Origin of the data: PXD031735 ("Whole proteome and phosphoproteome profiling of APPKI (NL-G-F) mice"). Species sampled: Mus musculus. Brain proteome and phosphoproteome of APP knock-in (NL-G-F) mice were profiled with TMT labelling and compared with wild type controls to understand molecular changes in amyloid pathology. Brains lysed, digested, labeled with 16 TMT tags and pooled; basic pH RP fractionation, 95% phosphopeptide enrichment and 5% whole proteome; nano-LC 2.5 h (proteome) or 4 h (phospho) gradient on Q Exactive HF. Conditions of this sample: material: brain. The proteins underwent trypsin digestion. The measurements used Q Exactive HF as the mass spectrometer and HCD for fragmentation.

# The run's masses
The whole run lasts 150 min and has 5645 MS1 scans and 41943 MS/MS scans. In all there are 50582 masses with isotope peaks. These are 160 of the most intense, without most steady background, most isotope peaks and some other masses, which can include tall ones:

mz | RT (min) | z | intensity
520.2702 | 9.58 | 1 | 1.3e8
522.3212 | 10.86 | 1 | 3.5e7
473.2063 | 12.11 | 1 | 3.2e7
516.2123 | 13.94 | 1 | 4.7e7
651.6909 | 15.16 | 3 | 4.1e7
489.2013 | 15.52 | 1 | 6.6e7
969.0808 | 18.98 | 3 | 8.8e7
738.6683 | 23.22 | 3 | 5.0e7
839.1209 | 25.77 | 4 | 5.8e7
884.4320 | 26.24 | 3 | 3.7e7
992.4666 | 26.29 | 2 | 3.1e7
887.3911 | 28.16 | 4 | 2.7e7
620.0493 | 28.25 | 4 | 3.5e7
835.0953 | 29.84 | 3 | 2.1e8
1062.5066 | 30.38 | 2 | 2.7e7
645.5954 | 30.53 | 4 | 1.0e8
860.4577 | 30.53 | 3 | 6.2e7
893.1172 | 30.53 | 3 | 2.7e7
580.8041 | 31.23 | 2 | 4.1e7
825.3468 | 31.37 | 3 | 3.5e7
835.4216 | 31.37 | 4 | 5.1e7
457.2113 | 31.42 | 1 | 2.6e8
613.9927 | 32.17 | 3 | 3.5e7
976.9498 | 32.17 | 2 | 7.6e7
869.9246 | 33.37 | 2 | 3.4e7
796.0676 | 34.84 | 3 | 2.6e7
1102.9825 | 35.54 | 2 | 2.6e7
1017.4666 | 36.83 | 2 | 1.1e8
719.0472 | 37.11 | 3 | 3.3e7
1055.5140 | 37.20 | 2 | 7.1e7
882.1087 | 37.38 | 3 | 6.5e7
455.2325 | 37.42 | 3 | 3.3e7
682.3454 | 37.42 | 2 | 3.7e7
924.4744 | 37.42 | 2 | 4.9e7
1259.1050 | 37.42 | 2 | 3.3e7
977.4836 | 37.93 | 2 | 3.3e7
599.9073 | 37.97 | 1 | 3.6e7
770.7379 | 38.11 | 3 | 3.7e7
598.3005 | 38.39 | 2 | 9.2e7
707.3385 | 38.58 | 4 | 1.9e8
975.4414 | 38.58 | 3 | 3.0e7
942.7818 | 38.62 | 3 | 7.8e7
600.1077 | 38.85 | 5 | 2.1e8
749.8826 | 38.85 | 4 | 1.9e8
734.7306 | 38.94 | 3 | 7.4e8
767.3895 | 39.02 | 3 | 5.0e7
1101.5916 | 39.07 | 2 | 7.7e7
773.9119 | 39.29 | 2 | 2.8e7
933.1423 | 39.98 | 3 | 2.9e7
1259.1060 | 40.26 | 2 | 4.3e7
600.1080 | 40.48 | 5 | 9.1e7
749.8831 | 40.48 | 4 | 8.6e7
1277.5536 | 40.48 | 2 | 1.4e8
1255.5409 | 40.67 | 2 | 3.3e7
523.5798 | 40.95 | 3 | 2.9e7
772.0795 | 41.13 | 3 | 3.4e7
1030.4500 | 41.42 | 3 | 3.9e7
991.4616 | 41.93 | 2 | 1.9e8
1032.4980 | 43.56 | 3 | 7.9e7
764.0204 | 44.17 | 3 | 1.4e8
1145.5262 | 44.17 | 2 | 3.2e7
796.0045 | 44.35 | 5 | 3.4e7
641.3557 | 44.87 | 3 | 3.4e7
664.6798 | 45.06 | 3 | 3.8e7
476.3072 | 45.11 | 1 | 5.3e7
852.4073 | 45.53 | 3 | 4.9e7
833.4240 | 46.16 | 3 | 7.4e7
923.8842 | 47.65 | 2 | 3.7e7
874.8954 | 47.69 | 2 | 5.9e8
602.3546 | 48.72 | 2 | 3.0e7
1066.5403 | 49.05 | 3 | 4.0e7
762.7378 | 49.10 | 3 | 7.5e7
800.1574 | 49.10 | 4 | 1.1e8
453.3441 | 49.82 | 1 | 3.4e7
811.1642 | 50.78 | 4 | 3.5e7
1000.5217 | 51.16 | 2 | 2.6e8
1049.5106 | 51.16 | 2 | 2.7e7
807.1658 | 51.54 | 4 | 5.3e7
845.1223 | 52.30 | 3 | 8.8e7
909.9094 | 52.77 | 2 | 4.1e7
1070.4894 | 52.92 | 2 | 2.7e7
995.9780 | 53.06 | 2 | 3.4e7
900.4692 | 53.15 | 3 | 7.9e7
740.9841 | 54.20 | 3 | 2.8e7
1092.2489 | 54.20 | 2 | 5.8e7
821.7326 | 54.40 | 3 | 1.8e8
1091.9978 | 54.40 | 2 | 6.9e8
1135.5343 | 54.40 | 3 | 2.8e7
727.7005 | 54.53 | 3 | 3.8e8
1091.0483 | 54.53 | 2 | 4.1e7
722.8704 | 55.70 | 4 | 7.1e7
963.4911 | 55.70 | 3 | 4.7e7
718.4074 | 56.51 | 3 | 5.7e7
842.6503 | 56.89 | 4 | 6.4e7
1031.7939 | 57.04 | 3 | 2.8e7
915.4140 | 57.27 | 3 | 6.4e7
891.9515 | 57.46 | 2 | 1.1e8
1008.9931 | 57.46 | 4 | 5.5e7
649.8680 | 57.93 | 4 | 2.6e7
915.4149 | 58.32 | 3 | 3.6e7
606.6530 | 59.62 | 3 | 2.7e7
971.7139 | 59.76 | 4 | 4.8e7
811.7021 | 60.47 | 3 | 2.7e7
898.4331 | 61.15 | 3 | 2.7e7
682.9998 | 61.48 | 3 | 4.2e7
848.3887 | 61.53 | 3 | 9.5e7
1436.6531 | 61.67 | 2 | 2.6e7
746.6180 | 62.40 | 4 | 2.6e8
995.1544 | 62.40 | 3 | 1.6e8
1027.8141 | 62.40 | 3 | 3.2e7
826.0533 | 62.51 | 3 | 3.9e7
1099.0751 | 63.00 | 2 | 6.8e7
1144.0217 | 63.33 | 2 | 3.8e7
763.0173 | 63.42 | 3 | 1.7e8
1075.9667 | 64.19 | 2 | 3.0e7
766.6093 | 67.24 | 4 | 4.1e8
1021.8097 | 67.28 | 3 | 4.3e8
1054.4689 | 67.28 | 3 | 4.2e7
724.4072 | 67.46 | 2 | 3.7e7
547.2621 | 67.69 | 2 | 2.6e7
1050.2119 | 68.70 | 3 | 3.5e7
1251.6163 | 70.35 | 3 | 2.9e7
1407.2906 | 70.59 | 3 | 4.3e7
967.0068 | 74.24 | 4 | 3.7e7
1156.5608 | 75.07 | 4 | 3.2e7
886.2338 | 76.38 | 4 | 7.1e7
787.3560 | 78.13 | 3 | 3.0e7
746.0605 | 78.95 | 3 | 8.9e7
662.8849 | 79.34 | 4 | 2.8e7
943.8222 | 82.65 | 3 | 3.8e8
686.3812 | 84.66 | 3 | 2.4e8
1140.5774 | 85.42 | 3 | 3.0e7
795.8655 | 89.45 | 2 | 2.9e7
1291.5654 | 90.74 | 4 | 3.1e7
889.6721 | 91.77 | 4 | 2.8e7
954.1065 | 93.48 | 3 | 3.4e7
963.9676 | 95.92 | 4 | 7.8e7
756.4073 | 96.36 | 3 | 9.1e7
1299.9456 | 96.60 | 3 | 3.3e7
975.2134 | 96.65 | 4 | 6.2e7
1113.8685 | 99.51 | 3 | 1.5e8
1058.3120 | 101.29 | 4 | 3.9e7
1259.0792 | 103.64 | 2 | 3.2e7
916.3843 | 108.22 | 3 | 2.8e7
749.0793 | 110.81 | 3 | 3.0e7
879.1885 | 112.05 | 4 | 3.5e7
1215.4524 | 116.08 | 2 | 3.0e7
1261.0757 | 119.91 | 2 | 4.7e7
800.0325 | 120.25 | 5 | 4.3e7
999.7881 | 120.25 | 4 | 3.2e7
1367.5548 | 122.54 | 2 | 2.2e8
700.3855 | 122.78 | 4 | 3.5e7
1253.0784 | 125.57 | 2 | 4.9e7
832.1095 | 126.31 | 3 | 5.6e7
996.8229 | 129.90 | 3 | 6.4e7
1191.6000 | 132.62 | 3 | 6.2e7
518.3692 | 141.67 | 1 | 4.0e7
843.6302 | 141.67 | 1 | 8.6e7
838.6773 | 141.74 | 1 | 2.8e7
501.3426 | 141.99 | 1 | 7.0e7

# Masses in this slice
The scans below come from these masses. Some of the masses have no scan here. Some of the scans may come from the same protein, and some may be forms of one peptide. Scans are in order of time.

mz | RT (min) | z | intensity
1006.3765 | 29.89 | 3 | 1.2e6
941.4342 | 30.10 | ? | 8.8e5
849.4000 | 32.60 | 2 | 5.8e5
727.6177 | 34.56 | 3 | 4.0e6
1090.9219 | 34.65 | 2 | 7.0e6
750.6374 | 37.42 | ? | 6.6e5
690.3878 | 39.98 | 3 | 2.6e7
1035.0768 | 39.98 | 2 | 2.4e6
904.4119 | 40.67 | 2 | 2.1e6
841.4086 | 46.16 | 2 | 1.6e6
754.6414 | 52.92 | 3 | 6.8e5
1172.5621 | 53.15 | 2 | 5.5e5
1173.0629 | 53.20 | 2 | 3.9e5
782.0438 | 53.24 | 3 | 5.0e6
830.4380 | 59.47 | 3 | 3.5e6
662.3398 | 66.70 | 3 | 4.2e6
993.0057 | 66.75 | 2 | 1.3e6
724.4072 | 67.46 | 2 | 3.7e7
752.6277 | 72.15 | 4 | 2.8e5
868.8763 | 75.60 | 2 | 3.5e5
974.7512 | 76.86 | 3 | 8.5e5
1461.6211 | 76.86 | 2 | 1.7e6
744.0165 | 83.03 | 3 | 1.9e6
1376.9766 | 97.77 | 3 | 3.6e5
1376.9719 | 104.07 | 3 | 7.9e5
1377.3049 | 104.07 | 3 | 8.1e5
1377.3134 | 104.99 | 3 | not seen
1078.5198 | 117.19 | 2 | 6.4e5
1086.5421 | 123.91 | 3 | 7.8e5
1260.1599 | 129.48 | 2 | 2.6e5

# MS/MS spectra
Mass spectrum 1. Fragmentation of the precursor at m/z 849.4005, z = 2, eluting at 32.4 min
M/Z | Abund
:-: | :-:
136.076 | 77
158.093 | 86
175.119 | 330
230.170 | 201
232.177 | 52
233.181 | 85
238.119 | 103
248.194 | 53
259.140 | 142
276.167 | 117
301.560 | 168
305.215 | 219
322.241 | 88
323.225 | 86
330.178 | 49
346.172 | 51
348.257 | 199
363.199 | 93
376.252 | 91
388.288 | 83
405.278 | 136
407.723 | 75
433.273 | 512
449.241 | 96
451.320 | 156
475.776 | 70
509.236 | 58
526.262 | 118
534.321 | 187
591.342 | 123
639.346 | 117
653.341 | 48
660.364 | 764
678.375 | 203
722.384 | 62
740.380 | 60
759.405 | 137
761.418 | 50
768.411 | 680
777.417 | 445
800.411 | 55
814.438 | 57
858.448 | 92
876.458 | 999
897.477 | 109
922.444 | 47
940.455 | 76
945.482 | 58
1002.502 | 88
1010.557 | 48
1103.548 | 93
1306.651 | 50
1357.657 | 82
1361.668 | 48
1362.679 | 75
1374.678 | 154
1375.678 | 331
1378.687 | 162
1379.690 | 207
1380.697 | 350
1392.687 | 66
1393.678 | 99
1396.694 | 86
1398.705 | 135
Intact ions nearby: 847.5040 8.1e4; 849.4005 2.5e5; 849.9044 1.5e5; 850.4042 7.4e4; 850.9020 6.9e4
Top hit: [+304.2071]-QTGS[+79.9663]PGM[+15.9949]IYSTR
Estimated confidence: high
Marked peaks: 136.076: Imm-Y; 158.093: y1-NH3; 175.119: y1; 259.140: y2-NH3; 276.167: y2; 305.215: whole tag; 346.172: y3-NH3; 363.199: y3; 405.278: a1; 433.273: b1; 509.236: y4-NH3; 526.262: y4; 534.321: b2; 591.342: b3; 639.346: y5; 660.364: b4-H3PO4; 722.384: y6-CH4SO; 800.411: precursor-H3PO4(2+); 814.438: b6-H3PO4; 876.458: y8-CH4SO; 922.444: y8-H2O; 940.455: y8

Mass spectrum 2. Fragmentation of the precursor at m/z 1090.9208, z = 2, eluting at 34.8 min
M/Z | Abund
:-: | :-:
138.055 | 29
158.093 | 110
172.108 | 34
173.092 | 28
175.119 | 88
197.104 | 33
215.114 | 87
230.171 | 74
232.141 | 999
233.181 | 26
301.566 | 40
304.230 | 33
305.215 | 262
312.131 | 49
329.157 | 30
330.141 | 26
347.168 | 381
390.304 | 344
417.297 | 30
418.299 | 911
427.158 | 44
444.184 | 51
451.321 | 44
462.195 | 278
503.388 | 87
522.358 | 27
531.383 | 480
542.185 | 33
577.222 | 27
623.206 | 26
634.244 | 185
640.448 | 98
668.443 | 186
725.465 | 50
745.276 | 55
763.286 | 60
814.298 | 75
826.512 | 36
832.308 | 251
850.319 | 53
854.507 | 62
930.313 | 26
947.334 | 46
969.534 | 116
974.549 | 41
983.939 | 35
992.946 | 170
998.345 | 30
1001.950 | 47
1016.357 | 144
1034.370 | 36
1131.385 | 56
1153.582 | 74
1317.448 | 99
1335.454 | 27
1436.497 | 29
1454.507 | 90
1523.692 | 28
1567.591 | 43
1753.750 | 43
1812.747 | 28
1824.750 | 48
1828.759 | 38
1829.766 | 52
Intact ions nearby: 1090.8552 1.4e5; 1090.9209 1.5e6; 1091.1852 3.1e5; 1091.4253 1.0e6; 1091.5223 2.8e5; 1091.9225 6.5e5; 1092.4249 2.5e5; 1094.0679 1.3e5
Top hit: [+304.2071]-LIHGEDS[+79.9663]DS[+79.9663]EGDDDGR
Estimated confidence: high
Marked peaks: 158.093: y1-NH3; 175.119: y1; 215.114: y2-NH3; 232.141: y2; 305.215: whole tag; 329.157: y3-H2O; 330.141: y3-NH3; 347.168: y3; 390.304: a1; 418.299: b1; 444.184: y4-H2O; 462.195: y4; 503.388: a2; 531.383: b2; 577.222: y5; 634.244: y6; 640.448: a3; 668.443: b3; 725.465: b4; 745.276: y7-H2O; 763.286: y7; 826.512: a5; 832.308: y8-H3PO4; 854.507: b5; 947.334: y9-H3PO4; 969.534: b6; 1153.582: b8-H3PO4

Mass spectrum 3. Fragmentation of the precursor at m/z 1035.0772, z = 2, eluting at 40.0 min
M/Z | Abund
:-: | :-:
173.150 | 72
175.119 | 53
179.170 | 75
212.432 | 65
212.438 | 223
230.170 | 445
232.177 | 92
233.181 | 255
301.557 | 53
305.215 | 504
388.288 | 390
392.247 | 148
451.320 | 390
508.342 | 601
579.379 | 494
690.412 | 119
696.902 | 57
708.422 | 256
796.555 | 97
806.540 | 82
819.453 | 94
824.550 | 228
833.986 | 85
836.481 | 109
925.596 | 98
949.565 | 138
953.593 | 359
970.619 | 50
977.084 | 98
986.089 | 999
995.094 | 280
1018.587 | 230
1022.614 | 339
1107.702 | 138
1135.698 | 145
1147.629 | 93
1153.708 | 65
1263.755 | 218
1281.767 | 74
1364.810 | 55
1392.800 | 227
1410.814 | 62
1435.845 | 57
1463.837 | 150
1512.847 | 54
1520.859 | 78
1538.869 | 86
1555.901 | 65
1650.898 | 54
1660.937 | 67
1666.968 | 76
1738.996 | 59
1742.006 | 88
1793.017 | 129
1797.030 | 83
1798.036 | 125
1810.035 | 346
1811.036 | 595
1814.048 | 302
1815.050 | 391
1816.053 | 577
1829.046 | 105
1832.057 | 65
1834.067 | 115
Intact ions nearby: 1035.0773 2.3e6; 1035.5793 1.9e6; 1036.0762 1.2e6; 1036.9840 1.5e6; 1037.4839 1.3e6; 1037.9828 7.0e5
Top hit: [+304.2071]-SK[+304.2071]ES[+79.9663]LQEAGK[+304.2071]
Estimated confidence: high
Marked peaks: 305.215: whole tag; 392.247: b1; 451.320: y1; 508.342: y2; 579.379: y3; 690.412: y4-H2O; 696.902: b7-H3PO4(2+); 708.422: y4; 796.555: a2; 806.540: b2-H2O; 819.453: y5-NH3; 824.550: b2; 836.481: y5; 925.596: a3; 949.565: y6; 953.593: b3; 986.089: precursor-H3PO4(2+); 1018.587: y7-H3PO4; 1022.614: b4-H3PO4; 1135.698: b5-H3PO4; 1147.629: y8-H3PO4; 1263.755: b6-H3PO4; 1392.800: b7-H3PO4; 1463.837: b8-H3PO4; 1520.859: b9-H3PO4

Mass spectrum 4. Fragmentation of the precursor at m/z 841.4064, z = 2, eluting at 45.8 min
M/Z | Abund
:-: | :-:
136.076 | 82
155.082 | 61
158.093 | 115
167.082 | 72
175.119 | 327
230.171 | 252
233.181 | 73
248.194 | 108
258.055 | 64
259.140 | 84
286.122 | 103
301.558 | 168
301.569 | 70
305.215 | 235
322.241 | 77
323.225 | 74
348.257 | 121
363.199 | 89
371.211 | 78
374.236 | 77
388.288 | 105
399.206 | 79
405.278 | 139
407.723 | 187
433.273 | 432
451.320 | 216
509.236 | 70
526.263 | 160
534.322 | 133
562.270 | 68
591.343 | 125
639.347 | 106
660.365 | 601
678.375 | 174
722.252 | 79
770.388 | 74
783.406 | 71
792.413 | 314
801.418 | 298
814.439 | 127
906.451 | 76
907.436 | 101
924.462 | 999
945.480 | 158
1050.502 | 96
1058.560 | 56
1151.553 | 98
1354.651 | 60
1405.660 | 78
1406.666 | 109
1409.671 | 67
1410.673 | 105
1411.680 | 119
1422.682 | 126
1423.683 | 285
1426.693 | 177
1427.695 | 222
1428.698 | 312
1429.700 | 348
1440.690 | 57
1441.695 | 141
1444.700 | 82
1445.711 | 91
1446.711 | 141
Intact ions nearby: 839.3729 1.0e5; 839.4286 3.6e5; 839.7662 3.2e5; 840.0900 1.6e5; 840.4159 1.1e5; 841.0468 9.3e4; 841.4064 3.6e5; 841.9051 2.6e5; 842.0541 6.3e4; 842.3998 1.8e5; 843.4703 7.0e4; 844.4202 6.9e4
Against scan 1, the neutral mass is about 15.99 Da lighter. The peaks in common include that scan's b1, b2, b3, y1, y3, y4 and y5. Moved by the same mass: scan 1's y8 to 924.462.
Top hit: [+304.2071]-QTGS[+79.9663]PGMIYSTR
Estimated confidence: fairly high
Marked peaks: 136.076: Imm-Y; 155.082: int PG; 158.093: y1-NH3; 175.119: y1; 259.140: y2-NH3; 286.122: int PGM; 305.215: whole tag; 363.199: y3; 399.206: int PGMI; 405.278: a1; 433.273: b1; 509.236: y4-NH3; 526.263: y4; 534.322: b2; 562.270: int PGMIY; 591.343: b3; 639.347: y5; 660.365: b4-H3PO4; 770.388: y6; 792.413: precursor-H3PO4(2+); 814.439: b6-H3PO4; 906.451: y8-H2O; 907.436: y8-NH3; 924.462: y8; 945.480: b7-H3PO4; 1050.502: y10-H3PO4; 1058.560: b8-H3PO4; 1151.553: y11-H3PO4

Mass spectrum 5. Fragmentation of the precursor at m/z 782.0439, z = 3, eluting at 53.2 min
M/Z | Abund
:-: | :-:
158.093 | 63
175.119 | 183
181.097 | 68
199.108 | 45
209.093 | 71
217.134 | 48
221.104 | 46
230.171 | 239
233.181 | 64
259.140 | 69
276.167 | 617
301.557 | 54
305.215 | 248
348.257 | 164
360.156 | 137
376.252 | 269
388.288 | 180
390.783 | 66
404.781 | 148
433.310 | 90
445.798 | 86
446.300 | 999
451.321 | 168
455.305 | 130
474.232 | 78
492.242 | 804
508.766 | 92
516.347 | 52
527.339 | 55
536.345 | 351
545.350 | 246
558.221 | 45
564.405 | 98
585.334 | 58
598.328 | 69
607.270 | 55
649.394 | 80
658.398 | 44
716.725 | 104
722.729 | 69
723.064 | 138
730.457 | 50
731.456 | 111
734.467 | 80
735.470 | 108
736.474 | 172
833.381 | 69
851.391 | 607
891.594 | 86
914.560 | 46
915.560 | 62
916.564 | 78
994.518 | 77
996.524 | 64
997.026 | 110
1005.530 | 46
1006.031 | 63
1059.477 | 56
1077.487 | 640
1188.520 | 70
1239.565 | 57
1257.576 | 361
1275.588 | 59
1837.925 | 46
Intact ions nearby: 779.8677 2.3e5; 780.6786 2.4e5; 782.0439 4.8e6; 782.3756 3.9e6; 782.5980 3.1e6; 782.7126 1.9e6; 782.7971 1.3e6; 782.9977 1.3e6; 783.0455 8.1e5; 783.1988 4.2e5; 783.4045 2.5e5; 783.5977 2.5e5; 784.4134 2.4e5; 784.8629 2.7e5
Top hit: [+304.2071]-AK[+304.2071]T[+79.9663]PT[+79.9663]PEPFDSETR
Estimated confidence: high
Marked peaks: 158.093: y1-NH3; 175.119: y1; 259.140: y2-NH3; 276.167: y2; 305.215: whole tag; 348.257: a1; 360.156: int PFD; 376.252: b1; 404.781: b2(2+); 446.300: b3-H3PO4(2+); 474.232: y4-H2O; 492.242: y4; 585.334: b5-H3PO4(2+); 607.270: y5; 833.381: y7-H2O; 851.391: y7; 891.594: b3-H3PO4; 1059.477: y9-H2O; 1077.487: y9; 1257.576: y11-H3PO4

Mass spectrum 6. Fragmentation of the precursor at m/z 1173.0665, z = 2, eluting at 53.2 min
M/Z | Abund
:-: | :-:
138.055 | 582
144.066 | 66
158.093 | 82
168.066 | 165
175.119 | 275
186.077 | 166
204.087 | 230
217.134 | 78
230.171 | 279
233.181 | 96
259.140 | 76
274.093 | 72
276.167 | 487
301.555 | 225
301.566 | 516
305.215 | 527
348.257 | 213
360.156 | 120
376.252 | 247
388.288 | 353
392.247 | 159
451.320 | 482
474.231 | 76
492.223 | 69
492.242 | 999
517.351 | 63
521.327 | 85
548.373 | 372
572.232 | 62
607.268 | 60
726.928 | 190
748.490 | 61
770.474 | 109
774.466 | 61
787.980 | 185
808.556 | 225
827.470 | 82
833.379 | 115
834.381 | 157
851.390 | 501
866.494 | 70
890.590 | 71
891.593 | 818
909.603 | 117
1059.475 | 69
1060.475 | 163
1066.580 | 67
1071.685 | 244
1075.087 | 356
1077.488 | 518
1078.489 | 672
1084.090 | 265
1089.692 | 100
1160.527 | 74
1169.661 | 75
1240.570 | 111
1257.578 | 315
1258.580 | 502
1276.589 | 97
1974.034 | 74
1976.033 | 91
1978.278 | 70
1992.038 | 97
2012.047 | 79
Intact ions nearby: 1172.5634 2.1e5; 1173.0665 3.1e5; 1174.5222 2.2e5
Top hit: [+304.2071]-AK[+304.2071]T[+79.9663]PT[+79.9663]PEPFDSETR selected as M+1
Estimated confidence: high
Marked peaks: 158.093: y1-NH3; 175.119: y1; 259.140: y2-NH3; 276.167: y2; 305.215: whole tag; 348.257: a1; 360.156: int PFD; 376.252: b1; 474.231: y4-H2O; 492.242: y4; 607.268: y5; 808.556: b2; 833.379: y7-H2O; 834.381: y7-H2O M+1; 851.390: y7; 891.593: b3-H3PO4; 1059.475: y9-H2O; 1060.475: y9-H2O M+1; 1077.488: y9; 1078.489: y9 M+1; 1160.527: y10-H3PO4; 1169.661: b5-H3PO4; 1257.578: y11-H3PO4; 1258.580: y11-H3PO4 M+1

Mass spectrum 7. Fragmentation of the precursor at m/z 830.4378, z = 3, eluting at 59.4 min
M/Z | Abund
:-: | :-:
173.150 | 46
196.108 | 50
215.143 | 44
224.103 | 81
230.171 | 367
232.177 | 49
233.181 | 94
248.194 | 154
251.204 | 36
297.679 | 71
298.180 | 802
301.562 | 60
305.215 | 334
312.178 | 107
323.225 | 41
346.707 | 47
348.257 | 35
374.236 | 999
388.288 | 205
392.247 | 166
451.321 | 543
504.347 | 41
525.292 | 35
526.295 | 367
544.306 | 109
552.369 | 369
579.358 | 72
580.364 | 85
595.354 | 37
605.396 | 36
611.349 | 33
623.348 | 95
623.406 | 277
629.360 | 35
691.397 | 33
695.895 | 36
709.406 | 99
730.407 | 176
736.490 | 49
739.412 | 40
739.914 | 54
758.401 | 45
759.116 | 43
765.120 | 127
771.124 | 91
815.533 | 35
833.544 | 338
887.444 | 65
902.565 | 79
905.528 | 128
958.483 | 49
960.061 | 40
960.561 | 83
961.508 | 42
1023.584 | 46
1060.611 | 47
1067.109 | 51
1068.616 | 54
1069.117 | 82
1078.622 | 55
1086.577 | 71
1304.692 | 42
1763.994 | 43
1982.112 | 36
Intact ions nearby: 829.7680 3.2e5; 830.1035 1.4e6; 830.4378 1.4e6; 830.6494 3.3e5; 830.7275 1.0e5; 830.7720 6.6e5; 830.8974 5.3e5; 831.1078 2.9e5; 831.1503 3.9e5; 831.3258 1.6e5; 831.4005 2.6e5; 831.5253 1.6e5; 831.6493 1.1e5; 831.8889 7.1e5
Top hit: [+304.2071]-S[+79.9663]PGTEEAK[+304.2071]S[+79.9663]PLATK[+304.2071] selected as M+1
Estimated confidence: medium
Other possibilities: [+304.2071]-SPGT[+79.9663]EEAK[+304.2071]S[+79.9663]PLATK[+304.2071] selected as M+1 (very low)
The peaks do not settle the modification site.
Marked peaks for the leading candidate: 305.215: whole tag; 451.321: y1; 552.369: y2; 605.396: y3-H2O; 623.406: y3; 629.360: b4-H3PO4; 695.895: b8-H3PO4(2+); 736.490: y4; 758.401: b5-H3PO4; 815.533: y5-H2O; 833.544: y5; 887.444: b6-H3PO4; 902.565: y6-H3PO4; 958.483: b7-H3PO4; 960.061: y13-H3PO4(2+); 960.561: y13-H3PO4(2+) M+1

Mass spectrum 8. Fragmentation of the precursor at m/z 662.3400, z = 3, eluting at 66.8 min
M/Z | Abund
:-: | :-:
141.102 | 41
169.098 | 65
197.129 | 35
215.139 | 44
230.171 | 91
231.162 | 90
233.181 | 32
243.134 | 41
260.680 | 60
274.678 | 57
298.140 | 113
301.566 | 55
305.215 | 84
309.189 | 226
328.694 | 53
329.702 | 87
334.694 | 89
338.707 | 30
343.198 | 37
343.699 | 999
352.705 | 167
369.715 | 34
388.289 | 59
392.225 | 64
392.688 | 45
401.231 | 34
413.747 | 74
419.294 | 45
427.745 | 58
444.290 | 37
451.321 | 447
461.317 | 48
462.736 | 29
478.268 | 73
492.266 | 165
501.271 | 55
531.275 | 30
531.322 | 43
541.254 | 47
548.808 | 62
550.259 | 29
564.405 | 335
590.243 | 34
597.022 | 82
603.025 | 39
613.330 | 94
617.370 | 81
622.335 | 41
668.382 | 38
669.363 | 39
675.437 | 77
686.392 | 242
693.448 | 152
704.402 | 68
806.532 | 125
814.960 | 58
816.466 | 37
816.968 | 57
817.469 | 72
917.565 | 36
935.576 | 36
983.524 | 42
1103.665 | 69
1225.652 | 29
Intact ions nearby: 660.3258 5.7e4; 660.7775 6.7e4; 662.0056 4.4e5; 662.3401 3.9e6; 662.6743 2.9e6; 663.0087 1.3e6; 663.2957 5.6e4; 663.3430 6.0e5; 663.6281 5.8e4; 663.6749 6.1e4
Top hit: [+304.2071]-RSS[+79.9663]S[+79.9663]PAELELK[+304.2071]
Estimated confidence: fairly high
Marked peaks: 231.162: b1(2+); 274.678: b2(2+); 298.140: int PAE; 305.215: whole tag; 309.189: b3-H3PO4(2+); 392.688: b4-H3PO4(2+); 451.321: y1; 461.317: b1; 531.322: b2-NH3; 541.254: b7-H3PO4(2+); 564.405: y2; 590.243: b7(2+); 617.370: b3-H3PO4; 675.437: y3-H2O; 693.448: y3; 806.532: y4; 917.565: y5-H2O; 935.576: y5; 1103.665: y7

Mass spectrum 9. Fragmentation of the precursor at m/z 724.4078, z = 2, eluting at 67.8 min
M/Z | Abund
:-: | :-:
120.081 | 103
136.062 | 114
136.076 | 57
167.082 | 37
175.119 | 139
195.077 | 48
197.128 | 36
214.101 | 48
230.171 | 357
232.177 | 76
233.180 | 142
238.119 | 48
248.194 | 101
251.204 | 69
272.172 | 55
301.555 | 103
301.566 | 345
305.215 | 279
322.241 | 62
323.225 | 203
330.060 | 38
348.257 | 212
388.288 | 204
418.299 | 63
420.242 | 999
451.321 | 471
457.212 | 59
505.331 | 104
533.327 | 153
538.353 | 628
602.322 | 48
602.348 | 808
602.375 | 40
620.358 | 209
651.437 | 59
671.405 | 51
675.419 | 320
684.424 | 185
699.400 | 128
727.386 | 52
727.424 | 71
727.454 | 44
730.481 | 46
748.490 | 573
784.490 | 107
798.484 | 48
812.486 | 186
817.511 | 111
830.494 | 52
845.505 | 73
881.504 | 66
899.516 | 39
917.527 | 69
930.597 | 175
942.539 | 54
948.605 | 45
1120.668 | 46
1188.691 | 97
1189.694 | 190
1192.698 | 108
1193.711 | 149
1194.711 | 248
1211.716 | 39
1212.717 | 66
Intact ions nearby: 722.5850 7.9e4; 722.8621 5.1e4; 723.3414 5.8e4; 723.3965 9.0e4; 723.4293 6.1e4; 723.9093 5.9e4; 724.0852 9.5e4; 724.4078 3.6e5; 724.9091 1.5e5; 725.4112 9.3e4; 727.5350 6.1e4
Top hit: [+304.2071]-DLS[+79.9663]PISK[+304.2071]
Estimated confidence: high
Marked peaks: 305.215: whole tag; 420.242: b1; 451.321: y1; 505.331: a2; 533.327: b2; 538.353: y2; 602.348: b3-H3PO4; 651.437: y3; 675.419: precursor-H3PO4(2+); 699.400: b4-H3PO4; 730.481: y4-H2O; 748.490: y4; 812.486: b5-H3PO4; 817.511: y5-H3PO4; 899.516: b6-H3PO4; 930.597: y6-H3PO4

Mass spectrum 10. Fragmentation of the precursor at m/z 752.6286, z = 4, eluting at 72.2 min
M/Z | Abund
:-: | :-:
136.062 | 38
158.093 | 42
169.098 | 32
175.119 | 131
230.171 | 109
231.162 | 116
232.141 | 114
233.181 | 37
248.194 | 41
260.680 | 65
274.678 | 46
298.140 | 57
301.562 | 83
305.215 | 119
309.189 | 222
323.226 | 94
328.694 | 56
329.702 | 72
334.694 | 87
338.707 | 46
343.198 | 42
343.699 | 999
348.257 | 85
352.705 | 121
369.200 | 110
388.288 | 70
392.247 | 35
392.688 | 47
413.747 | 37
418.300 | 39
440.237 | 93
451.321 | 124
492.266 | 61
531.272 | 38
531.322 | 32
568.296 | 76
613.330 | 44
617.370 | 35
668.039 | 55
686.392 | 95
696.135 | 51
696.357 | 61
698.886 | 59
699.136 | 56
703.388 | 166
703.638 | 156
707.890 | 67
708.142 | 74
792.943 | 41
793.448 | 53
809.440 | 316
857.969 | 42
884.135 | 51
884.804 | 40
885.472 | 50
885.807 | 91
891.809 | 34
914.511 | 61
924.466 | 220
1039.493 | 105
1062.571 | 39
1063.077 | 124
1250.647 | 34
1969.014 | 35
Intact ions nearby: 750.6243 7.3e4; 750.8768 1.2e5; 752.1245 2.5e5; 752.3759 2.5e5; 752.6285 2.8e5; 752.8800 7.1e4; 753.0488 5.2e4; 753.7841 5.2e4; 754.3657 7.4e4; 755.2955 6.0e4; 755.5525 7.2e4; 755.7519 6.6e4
Top hit: [+304.2071]-RSS[+79.9663]S[+79.9663]PAELELK[+304.2071]DDLQQAHGR selected as M+2
Estimated confidence: fairly high
Marked peaks: 158.093: y1-NH3; 175.119: y1; 231.162: b1(2+); 232.141: y2; 274.678: b2(2+); 298.140: int PAE; 305.215: whole tag; 309.189: b3-H3PO4(2+); 369.200: y3; 392.688: b4-H3PO4(2+); 440.237: y4; 531.322: b2-NH3; 568.296: y5; 617.370: b3-H3PO4; 696.357: y6; 792.943: y11(2+); 793.448: y11(2+) M+1; 809.440: y7; 924.466: y8; 1039.493: y9; 1062.571: y16(2+); 1063.077: y16(2+) M+1

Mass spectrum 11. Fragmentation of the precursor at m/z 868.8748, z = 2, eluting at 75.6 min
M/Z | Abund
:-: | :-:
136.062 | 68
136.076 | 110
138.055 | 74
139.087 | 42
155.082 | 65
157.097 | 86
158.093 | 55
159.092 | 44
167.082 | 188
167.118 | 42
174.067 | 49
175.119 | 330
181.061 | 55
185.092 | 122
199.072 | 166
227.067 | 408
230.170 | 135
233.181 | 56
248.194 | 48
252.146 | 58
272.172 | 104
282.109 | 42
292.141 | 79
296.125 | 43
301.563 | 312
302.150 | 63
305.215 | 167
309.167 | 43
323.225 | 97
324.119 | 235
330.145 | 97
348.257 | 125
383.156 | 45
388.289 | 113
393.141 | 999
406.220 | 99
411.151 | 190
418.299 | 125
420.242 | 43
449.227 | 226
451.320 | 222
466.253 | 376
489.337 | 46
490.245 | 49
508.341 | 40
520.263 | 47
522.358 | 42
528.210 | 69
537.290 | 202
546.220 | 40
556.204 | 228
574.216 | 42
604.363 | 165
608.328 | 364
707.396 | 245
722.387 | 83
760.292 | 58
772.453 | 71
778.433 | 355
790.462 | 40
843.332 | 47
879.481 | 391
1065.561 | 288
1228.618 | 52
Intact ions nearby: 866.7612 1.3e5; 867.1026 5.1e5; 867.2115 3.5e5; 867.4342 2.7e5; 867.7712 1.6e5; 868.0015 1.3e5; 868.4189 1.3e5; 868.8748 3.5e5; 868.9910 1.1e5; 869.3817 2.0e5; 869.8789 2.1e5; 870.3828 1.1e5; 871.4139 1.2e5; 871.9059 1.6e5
Top hit: [+42.0106]-S[+79.9663]DPSYWTAVAAPGHR
Estimated confidence: fairly high
Other possibilities: [+42.0106]-SDPS[+79.9663]YWTAVAAPGHR (very low)
The peaks do not settle the modification site.
Marked peaks for the leading candidate: 136.076: Imm-Y; 155.082: int PG; 157.097: int PS-CO; 158.093: y1-NH3; 159.092: Imm-W; 167.082: int PS-H2O; 175.119: y1; 185.092: int PS; 227.067: b2-H3PO4; 292.141: int PGH; 324.119: b3-H3PO4; 411.151: b4-H3PO4; 449.227: y4-NH3; 466.253: y4; 520.263: y5-NH3; 537.290: y5; 574.216: b5-H3PO4; 608.328: y6; 707.396: y7; 760.292: b6-H3PO4; 778.433: y8; 879.481: y9; 1065.561: y10; 1228.618: y11

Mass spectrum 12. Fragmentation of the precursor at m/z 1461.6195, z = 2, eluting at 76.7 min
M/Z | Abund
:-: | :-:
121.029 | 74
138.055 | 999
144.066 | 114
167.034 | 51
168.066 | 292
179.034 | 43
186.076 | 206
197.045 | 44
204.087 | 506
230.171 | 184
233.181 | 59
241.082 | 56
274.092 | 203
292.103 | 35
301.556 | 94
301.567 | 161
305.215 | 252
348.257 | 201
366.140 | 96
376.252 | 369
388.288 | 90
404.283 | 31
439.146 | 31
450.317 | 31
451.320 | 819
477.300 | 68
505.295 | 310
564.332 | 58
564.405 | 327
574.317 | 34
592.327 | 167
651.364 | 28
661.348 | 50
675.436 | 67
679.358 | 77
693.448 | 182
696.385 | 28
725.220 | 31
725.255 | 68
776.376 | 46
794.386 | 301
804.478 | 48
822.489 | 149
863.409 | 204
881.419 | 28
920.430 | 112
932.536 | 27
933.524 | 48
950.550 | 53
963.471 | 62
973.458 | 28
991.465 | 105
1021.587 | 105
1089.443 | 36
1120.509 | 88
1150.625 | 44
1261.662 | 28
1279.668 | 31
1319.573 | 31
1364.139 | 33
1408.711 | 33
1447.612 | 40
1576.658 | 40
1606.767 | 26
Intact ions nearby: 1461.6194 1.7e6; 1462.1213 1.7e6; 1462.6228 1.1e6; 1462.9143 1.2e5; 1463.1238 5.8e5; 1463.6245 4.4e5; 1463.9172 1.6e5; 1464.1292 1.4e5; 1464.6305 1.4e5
Top hit: [+304.2071]-AESSDS[+79.9663]GAES[+79.9663]EEEEAQEELK[+304.2071]
Estimated confidence: high
Marked peaks: 305.215: whole tag; 348.257: a1; 376.252: b1; 451.320: y1; 477.300: a2; 505.295: b2; 564.332: a3; 564.405: y2; 574.317: b3-H2O; 592.327: b3; 651.364: a4; 661.348: b4-H2O; 675.436: y3-H2O; 679.358: b4; 693.448: y3; 776.376: b5-H2O; 794.386: b5; 804.478: y4-H2O; 822.489: y4; 863.409: b6-H3PO4; 920.430: b7-H3PO4; 932.536: y5-H2O; 933.524: y5-NH3; 950.550: y5; 991.465: b8-H3PO4; 1021.587: y6; 1089.443: b8; 1120.509: b9-H3PO4; 1150.625: y7; 1261.662: y8-H2O; 1279.668: y8; 1408.711: y9; 1606.767: y11-H3PO4

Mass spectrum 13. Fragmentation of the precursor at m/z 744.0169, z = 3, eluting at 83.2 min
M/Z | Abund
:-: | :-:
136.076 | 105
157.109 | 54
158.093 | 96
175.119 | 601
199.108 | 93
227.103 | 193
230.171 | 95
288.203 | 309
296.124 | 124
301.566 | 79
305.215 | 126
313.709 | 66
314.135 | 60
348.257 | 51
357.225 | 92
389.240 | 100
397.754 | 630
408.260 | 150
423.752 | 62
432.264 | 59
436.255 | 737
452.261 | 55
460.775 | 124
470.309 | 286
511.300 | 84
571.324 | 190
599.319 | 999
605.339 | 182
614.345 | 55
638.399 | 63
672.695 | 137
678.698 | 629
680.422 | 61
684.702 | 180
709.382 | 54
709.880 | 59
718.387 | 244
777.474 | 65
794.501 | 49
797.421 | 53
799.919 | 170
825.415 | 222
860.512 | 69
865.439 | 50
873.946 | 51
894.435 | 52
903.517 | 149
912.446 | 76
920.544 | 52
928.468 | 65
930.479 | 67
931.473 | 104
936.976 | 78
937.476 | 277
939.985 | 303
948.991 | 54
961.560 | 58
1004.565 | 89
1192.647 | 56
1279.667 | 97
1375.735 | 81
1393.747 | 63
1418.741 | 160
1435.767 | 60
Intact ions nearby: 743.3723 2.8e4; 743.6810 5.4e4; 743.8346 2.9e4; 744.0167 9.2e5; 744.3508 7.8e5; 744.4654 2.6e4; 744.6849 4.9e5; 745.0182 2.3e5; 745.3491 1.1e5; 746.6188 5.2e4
Top hit: [+304.2071]-MYPESTTGS[+79.9663]PARLS[+79.9663]LR
Estimated confidence: medium
Other possibilities: [+304.2071]-MYPESTT[+79.9663]GSPARLS[+79.9663]LR (very low); [+304.2071]-MYPEST[+79.9663]TGSPARLS[+79.9663]LR (very low)
The peaks do not settle the modification site.
Marked peaks for the leading candidate: 136.076: Imm-Y; 157.109: y1-H2O; 158.093: y1-NH3; 175.119: y1; 199.108: int PE-CO; 227.103: int PE; 288.203: y2; 296.124: int PES-H2O; 305.215: whole tag; 313.709: y5-H3PO4(2+); 314.135: int PES; 357.225: y3-H3PO4; 397.754: y7-H3PO4(2+); 408.260: a1; 436.255: b1; 470.309: y4-H3PO4; 571.324: a2; 599.319: b2; 794.501: y7-H3PO4; 797.421: a4; 825.415: b4; 894.435: b5-H2O; 912.446: b5

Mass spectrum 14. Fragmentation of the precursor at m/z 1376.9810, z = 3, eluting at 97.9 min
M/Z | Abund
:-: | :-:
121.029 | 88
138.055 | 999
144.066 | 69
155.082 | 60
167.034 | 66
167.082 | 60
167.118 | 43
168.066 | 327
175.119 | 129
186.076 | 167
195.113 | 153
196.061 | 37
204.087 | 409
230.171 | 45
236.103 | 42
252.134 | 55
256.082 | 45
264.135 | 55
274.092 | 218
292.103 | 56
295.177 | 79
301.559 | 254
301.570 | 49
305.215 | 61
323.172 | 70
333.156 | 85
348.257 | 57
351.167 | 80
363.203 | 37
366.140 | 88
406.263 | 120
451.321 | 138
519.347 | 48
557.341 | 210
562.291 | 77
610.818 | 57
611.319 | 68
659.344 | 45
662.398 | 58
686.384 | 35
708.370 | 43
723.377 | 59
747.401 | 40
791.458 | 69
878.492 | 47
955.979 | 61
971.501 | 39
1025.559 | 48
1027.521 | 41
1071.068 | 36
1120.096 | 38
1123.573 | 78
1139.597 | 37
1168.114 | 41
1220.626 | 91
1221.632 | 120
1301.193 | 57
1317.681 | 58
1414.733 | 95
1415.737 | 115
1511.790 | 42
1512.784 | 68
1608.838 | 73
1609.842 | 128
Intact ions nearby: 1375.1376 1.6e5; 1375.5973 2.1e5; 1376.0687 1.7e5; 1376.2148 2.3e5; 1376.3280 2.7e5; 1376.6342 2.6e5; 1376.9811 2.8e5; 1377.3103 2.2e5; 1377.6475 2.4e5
Top hit: [+304.2071]-TLGSQSFNTSDSTM[+15.9949]LT[+79.9663]PPSS[+79.9663]PPPPPPPNEEPATLR selected as M+1
Estimated confidence: very low
Other possibilities: [+304.2071]-TLGSQSFNT[+79.9663]SDSTM[+15.9949]LTPPSS[+79.9663]PPPPPPPNEEPATLR selected as M+1 (very low); [+304.2071]-TLGSQSFNTS[+79.9663]DSTM[+15.9949]LTPPSS[+79.9663]PPPPPPPNEEPATLR selected as M+1 (very low); [+304.2071]-TLGSQSFNT[+79.9663]SDSTM[+15.9949]LT[+79.9663]PPSSPPPPPPPNEEPATLR selected as M+1 (very low)
The peaks do not settle the modification site.
Marked peaks for the leading candidate: 175.119: y1; 305.215: whole tag; 406.263: b1; 519.347: b2; 557.341: y5; 562.291: y10(2+); 610.818: y11(2+); 611.319: y11(2+) M+1; 659.344: y12(2+); 686.384: y6; 791.458: b5; 878.492: b6; 1025.559: b7; 1123.573: y10; 1139.597: b8; 1220.626: y11; 1221.632: y11 M+1; 1317.681: y12; 1414.733: y13; 1415.737: y13 M+1; 1511.790: y14; 1512.784: y14 M+1; 1608.838: y15; 1609.842: y15 M+1

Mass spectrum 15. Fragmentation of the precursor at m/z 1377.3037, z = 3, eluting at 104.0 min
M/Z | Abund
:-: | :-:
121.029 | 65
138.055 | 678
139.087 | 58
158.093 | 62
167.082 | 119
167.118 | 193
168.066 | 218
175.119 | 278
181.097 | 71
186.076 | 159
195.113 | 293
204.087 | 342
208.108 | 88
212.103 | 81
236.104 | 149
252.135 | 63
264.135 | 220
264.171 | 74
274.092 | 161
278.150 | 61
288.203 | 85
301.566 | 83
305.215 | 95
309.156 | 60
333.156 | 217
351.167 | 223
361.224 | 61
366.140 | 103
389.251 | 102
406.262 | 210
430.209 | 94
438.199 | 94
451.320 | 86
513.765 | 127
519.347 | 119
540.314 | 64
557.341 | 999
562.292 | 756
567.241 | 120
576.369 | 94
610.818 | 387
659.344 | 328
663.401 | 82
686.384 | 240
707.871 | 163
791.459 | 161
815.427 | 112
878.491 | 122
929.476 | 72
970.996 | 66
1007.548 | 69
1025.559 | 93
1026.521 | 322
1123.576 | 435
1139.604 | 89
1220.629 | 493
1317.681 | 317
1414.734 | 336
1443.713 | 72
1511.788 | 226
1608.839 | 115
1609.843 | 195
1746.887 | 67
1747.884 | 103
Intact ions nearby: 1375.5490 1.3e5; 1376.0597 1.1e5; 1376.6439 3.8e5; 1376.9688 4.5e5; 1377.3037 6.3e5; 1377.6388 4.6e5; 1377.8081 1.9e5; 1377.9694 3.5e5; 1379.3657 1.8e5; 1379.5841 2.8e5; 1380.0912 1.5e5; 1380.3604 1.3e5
Top hit: [+304.2071]-TLGSQSFNT[+79.9663]SDSTM[+15.9949]LTPPSS[+79.9663]PPPPPPPNEEPATLR selected as M+2
Estimated confidence: very low
Other possibilities: [+304.2071]-TLGSQSFNT[+79.9663]SDSTM[+15.9949]LT[+79.9663]PPSSPPPPPPPNEEPATLR selected as M+2 (very low); [+304.2071]-TLGSQSFNTS[+79.9663]DSTM[+15.9949]LTPPSS[+79.9663]PPPPPPPNEEPATLR selected as M+2 (very low); [+304.2071]-TLGSQSFNTS[+79.9663]DSTM[+15.9949]LT[+79.9663]PPSSPPPPPPPNEEPATLR selected as M+2 (very low)
The peaks do not settle the modification site.
Marked peaks for the leading candidate: 158.093: y1-NH3; 167.118: int PP-CO; 175.119: y1; 195.113: int PP; 212.103: int PN; 288.203: y2; 305.215: whole tag; 309.156: int PPN; 389.251: y3; 406.262: b1; 438.199: int PPNE; 513.765: y9(2+); 519.347: b2; 540.314: y5-NH3; 557.341: y5; 562.292: y10(2+); 567.241: int PPNEE; 576.369: b3; 610.818: y11(2+); 659.344: y12(2+); 663.401: b4; 686.384: y6; 707.871: y13(2+); 791.459: b5; 815.427: y7; 878.491: b6; 929.476: y8; 1007.548: b7-H2O; 1025.559: b7; 1026.521: y9; 1123.576: y10; 1139.604: b8; 1220.629: y11; 1317.681: y12; 1414.734: y13; 1511.788: y14; 1608.839: y15; 1609.843: y15 M+1

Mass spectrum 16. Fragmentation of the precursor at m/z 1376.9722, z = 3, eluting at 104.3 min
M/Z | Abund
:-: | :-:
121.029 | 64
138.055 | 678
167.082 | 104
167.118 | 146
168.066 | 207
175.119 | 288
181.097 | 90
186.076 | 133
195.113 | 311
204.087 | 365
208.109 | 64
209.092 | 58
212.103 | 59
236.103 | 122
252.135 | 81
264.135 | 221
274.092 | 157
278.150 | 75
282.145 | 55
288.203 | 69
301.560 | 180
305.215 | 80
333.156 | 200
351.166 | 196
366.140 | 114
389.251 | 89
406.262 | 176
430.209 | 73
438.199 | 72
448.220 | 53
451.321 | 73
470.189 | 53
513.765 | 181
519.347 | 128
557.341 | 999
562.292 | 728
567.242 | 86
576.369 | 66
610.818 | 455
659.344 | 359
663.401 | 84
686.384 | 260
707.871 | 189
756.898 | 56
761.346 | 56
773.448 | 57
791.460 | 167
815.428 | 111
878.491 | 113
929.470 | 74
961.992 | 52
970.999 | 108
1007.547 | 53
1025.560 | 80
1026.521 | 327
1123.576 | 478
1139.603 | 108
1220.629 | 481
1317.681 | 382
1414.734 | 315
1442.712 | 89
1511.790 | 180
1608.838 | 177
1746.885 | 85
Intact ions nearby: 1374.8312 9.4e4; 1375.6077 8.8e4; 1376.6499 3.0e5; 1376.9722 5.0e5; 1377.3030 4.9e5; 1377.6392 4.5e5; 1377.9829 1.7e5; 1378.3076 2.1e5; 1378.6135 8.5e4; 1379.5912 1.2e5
Top hit: [+304.2071]-TLGSQSFNTSDSTM[+15.9949]LT[+79.9663]PPSS[+79.9663]PPPPPPPNEEPATLR selected as M+1
Estimated confidence: very low
Other possibilities: [+304.2071]-TLGSQSFNTSDS[+79.9663]TM[+15.9949]LTPPSS[+79.9663]PPPPPPPNEEPATLR selected as M+1 (very low); [+304.2071]-TLGSQSFNTSDS[+79.9663]TM[+15.9949]LT[+79.9663]PPSSPPPPPPPNEEPATLR selected as M+1 (very low); [+304.2071]-TLGSQSFNTSDST[+79.9663]M[+15.9949]LTPPSS[+79.9663]PPPPPPPNEEPATLR selected as M+1 (very low)
The peaks do not settle the modification site.
Marked peaks for the leading candidate: 167.118: int PP-CO; 175.119: y1; 195.113: int PP; 212.103: int PN; 264.135: int PPS-H2O; 282.145: int PPS; 288.203: y2; 305.215: whole tag; 389.251: y3; 406.262: b1; 438.199: int PPNE; 470.189: int PNEE; 513.765: y9(2+); 519.347: b2; 557.341: y5; 562.292: y10(2+); 567.242: int PPNEE; 576.369: b3; 610.818: y11(2+); 659.344: y12(2+); 663.401: b4; 686.384: y6; 707.871: y13(2+); 773.448: b5-H2O; 791.460: b5; 815.428: y7; 878.491: b6; 929.470: y8; 1007.547: b7-H2O; 1025.560: b7; 1026.521: y9; 1123.576: y10; 1139.603: b8; 1220.629: y11; 1317.681: y12; 1414.734: y13; 1442.712: b11; 1511.790: y14; 1608.838: y15

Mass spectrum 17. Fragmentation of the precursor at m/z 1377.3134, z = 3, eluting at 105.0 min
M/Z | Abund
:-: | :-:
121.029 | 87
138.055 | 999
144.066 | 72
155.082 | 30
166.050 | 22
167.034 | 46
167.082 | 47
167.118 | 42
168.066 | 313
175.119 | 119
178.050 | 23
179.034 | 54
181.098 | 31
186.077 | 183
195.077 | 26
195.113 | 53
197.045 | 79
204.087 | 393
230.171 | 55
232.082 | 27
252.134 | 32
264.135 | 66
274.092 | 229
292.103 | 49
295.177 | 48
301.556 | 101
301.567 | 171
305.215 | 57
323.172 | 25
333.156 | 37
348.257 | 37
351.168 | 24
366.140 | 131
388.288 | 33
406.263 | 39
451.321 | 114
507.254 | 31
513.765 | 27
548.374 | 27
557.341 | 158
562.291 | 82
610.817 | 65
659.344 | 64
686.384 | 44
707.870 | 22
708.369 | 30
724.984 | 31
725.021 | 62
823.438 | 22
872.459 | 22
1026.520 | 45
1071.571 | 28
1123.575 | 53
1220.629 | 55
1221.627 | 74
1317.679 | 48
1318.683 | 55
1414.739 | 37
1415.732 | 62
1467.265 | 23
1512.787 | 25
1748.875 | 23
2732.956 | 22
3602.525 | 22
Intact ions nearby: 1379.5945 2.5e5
Top hit: [+304.2071]-TLGSQS[+79.9663]FNTSDSTM[+15.9949]LTPPSS[+79.9663]PPPPPPPNEEPATLR selected as M+2
Estimated confidence: very low
Other possibilities: [+304.2071]-TLGSQSFNTSDSTM[+15.9949]LT[+79.9663]PPSS[+79.9663]PPPPPPPNEEPATLR selected as M+2 (very low); [+304.2071]-TLGSQS[+79.9663]FNTSDSTM[+15.9949]LT[+79.9663]PPSSPPPPPPPNEEPATLR selected as M+2 (very low); [+304.2071]-TLGS[+79.9663]QSFNTSDSTM[+15.9949]LTPPSS[+79.9663]PPPPPPPNEEPATLR selected as M+2 (very low)
The peaks do not settle the modification site.
Marked peaks for the leading candidate: 175.119: y1; 305.215: whole tag; 406.263: b1; 513.765: y9(2+); 548.374: a3; 557.341: y5; 562.291: y10(2+); 610.817: y11(2+); 659.344: y12(2+); 686.384: y6; 707.870: y13(2+); 708.369: y13(2+) M+1; 1026.520: y9; 1123.575: y10; 1220.629: y11; 1221.627: y11 M+1; 1317.679: y12; 1318.683: y12 M+1; 1414.739: y13; 1415.732: y13 M+1

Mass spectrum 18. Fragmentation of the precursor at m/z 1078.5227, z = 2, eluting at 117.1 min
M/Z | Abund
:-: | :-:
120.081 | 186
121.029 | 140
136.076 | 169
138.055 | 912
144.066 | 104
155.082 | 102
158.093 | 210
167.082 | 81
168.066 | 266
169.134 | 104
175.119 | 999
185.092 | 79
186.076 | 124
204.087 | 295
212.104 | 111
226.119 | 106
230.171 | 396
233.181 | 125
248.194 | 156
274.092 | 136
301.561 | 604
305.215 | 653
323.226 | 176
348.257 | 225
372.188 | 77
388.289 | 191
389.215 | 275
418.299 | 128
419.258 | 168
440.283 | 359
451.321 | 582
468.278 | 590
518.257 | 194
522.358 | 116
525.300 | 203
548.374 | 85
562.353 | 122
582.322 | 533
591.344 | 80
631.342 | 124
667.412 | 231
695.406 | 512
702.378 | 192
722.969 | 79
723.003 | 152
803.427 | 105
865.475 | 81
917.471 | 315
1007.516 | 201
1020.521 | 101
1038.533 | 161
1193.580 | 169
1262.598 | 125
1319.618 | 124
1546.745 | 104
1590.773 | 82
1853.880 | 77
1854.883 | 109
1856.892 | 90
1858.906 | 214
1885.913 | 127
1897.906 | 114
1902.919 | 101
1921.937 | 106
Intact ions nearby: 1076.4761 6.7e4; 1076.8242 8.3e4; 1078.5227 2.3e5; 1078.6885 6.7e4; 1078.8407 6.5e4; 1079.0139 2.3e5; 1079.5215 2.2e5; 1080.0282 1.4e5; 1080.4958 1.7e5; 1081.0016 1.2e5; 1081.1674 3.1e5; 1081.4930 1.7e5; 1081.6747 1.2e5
Top hit: [+304.2071]-YGGITS[+79.9663]FENTAIEVDR
Estimated confidence: fairly high
Marked peaks: 120.081: Imm-F; 136.076: Imm-Y; 158.093: y1-NH3; 175.119: y1; 305.215: whole tag; 372.188: y3-NH3; 389.215: y3; 440.283: a1; 468.278: b1; 518.257: y4; 525.300: b2; 582.322: b3; 631.342: y5; 667.412: a4; 695.406: b4; 702.378: y6; 803.427: y7; 865.475: b6-H3PO4; 917.471: y8; 1193.580: y10; 1262.598: y11-H3PO4; 1590.773: y15-H3PO4

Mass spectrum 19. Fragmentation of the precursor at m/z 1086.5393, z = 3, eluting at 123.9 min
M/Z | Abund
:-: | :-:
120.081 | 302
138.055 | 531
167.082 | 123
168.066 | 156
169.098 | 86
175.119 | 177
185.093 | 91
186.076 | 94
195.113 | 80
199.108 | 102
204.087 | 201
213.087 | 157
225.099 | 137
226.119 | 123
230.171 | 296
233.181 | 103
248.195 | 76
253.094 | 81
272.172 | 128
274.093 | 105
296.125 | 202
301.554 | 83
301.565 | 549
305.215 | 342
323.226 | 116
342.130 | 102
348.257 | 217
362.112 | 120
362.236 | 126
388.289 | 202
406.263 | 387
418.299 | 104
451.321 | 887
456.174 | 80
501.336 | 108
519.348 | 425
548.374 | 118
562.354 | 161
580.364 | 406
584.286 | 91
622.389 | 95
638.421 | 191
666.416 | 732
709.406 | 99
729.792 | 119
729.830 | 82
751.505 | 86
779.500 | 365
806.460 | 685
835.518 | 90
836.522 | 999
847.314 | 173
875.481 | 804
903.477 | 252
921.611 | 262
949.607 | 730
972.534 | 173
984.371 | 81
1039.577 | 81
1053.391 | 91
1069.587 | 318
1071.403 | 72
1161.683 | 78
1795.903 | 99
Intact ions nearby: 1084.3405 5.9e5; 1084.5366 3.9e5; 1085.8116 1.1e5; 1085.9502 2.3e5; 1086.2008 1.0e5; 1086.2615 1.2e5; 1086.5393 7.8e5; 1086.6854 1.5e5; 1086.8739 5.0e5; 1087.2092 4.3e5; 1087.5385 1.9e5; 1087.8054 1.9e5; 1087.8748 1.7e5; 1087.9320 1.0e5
Top hit: [+304.2071]-TLFLGIPDENFEDHSAPPS[+79.9663]PEEK[+304.2071]
Estimated confidence: high
Marked peaks: 120.081: Imm-F; 169.098: int AP; 185.093: int PD-CO; 195.113: int PP; 213.087: int PD; 225.099: int HS; 253.094: int DH; 305.215: whole tag; 342.130: int PDE; 362.112: int PPS[+79.9663]; 406.263: b1; 451.321: y1; 456.174: int PDEN; 501.336: b2-H2O; 519.348: b2; 562.354: y2-H2O; 580.364: y2; 584.286: y7(2+); 638.421: a3; 666.416: b3; 709.406: y3; 751.505: a4; 779.500: b4; 806.460: y4; 836.522: b5; 875.481: y5-H3PO4; 921.611: a6; 949.607: b6; 972.534: y6-H3PO4; 1069.587: y7-H3PO4; 1161.683: b8; 1795.903: b13

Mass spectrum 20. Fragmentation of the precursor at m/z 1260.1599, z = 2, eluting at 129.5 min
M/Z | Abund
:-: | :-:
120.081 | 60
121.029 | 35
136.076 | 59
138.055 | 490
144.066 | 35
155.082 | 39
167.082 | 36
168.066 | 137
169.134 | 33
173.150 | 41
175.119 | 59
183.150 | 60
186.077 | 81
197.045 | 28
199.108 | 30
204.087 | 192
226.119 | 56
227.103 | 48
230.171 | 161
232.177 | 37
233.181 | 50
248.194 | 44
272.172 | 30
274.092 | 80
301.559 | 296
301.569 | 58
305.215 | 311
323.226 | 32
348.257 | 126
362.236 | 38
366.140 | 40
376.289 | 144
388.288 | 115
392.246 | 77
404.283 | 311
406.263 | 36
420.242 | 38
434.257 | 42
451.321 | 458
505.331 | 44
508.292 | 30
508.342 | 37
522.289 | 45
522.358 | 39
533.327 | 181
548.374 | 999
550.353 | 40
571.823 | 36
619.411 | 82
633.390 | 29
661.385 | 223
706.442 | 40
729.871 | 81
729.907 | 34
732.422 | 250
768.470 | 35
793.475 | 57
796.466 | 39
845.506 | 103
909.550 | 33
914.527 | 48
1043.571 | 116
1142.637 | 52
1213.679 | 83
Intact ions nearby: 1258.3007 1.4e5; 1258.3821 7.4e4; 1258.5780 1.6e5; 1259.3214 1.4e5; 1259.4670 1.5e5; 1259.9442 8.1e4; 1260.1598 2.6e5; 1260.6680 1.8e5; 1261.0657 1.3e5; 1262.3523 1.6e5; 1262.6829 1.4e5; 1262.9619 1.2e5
Top hit: [+304.2071]-VEQALS[+79.9663]EVASSLQSSAPK[+304.2071]
Estimated confidence: fairly high
Marked peaks: 305.215: whole tag; 376.289: a1; 404.283: b1; 451.321: y1; 505.331: a2; 533.327: b2; 548.374: y2; 619.411: y3; 633.390: a3; 661.385: b3; 706.442: y4; 732.422: b4; 793.475: y5; 845.506: b5; 914.527: b6-H3PO4; 1043.571: b7-H3PO4; 1142.637: b8-H3PO4; 1213.679: b9-H3PO4

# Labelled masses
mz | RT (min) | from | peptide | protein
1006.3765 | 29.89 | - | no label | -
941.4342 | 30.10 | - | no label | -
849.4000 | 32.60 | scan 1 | [+304.2071]-QTGS[+79.9663]PGM[+15.9949]IYSTR | Kcnab2
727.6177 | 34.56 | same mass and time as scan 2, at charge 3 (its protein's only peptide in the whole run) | [+304.2071]-LIHGEDS[+79.9663]DS[+79.9663]EGDDDGR | Ube2o (rests on one peptide)
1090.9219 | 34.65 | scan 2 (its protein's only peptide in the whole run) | [+304.2071]-LIHGEDS[+79.9663]DS[+79.9663]EGDDDGR | Ube2o (rests on one peptide)
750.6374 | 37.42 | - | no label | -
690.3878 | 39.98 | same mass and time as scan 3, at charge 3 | [+304.2071]-SK[+304.2071]ES[+79.9663]LQEAGK[+304.2071] | Slc16a1
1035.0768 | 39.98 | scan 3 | [+304.2071]-SK[+304.2071]ES[+79.9663]LQEAGK[+304.2071] | Slc16a1
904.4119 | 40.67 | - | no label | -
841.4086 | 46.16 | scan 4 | [+304.2071]-QTGS[+79.9663]PGMIYSTR | Kcnab2
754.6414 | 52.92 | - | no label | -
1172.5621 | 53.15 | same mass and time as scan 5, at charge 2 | [+304.2071]-AK[+304.2071]T[+79.9663]PT[+79.9663]PEPFDSETR | Nrbp2
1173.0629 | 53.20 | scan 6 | [+304.2071]-AK[+304.2071]T[+79.9663]PT[+79.9663]PEPFDSETR selected as M+1 | Nrbp2
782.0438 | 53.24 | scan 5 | [+304.2071]-AK[+304.2071]T[+79.9663]PT[+79.9663]PEPFDSETR | Nrbp2
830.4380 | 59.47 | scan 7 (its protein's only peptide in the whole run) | [+304.2071]-S[+79.9663]PGTEEAK[+304.2071]S[+79.9663]PLATK[+304.2071] selected as M+1 (site uncertain) | Mical3 (rests on one peptide)
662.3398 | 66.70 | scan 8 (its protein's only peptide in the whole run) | [+304.2071]-RSS[+79.9663]S[+79.9663]PAELELK[+304.2071] | Ralgapa2 (rests on one peptide)
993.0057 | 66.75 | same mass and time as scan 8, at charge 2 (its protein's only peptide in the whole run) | [+304.2071]-RSS[+79.9663]S[+79.9663]PAELELK[+304.2071] | Ralgapa2 (rests on one peptide)
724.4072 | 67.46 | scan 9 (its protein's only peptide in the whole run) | [+304.2071]-DLS[+79.9663]PISK[+304.2071] | Cacng3 (rests on one peptide)
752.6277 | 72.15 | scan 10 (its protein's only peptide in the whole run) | [+304.2071]-RSS[+79.9663]S[+79.9663]PAELELK[+304.2071]DDLQQAHGR selected as M+2 | Ralgapa2 (rests on one peptide)
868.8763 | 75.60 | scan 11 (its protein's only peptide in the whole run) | [+42.0106]-S[+79.9663]DPSYWTAVAAPGHR (site uncertain) | Mast3 (rests on one peptide)
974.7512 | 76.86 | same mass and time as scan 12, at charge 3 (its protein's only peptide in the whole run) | [+304.2071]-AESSDS[+79.9663]GAES[+79.9663]EEEEAQEELK[+304.2071] | Acbd5 (rests on one peptide)
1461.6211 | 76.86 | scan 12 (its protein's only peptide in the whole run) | [+304.2071]-AESSDS[+79.9663]GAES[+79.9663]EEEEAQEELK[+304.2071] | Acbd5 (rests on one peptide)
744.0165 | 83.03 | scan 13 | [+304.2071]-MYPESTTGS[+79.9663]PARLS[+79.9663]LR (site uncertain) | Kcnab2
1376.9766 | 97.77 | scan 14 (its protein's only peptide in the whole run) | [+304.2071]-TLGSQSFNTSDSTM[+15.9949]LT[+79.9663]PPSS[+79.9663]PPPPPPPNEEPATLR selected as M+1 (only a guess) | Mical3, if the peptide is right (rests on one peptide)
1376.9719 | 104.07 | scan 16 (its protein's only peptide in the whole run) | [+304.2071]-TLGSQSFNTSDSTM[+15.9949]LT[+79.9663]PPSS[+79.9663]PPPPPPPNEEPATLR selected as M+1 (only a guess) | Mical3, if the peptide is right (rests on one peptide)
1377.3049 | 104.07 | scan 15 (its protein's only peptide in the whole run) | [+304.2071]-TLGSQSFNT[+79.9663]SDSTM[+15.9949]LTPPSS[+79.9663]PPPPPPPNEEPATLR selected as M+2 (only a guess) | Mical3, if the peptide is right (rests on one peptide)
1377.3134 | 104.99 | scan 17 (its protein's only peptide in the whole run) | [+304.2071]-TLGSQS[+79.9663]FNTSDSTM[+15.9949]LTPPSS[+79.9663]PPPPPPPNEEPATLR selected as M+2 (only a guess) | Mical3, if the peptide is right (rests on one peptide)
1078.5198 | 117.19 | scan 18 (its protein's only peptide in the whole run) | [+304.2071]-YGGITS[+79.9663]FENTAIEVDR | Slc6a7 (rests on one peptide)
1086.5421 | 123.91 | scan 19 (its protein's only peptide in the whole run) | [+304.2071]-TLFLGIPDENFEDHSAPPS[+79.9663]PEEK[+304.2071] | Map3k5 (rests on one peptide)
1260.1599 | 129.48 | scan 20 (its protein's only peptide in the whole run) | [+304.2071]-VEQALS[+79.9663]EVASSLQSSAPK[+304.2071] | Ttc7b (rests on one peptide)

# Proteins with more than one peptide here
- Scans 1, 4 and 13: 2 peptides of Voltage-gated potassium channel subunit beta-2 (Kcnab2, P62482). These scans cover residues 1-28 of its 367 residues.
- Scans 8 and 10: 2 peptides of Ral GTPase-activating protein subunit alpha-2 (Ralgapa2, A3KGS3). These scans cover residues 817-836 of its 1872 residues.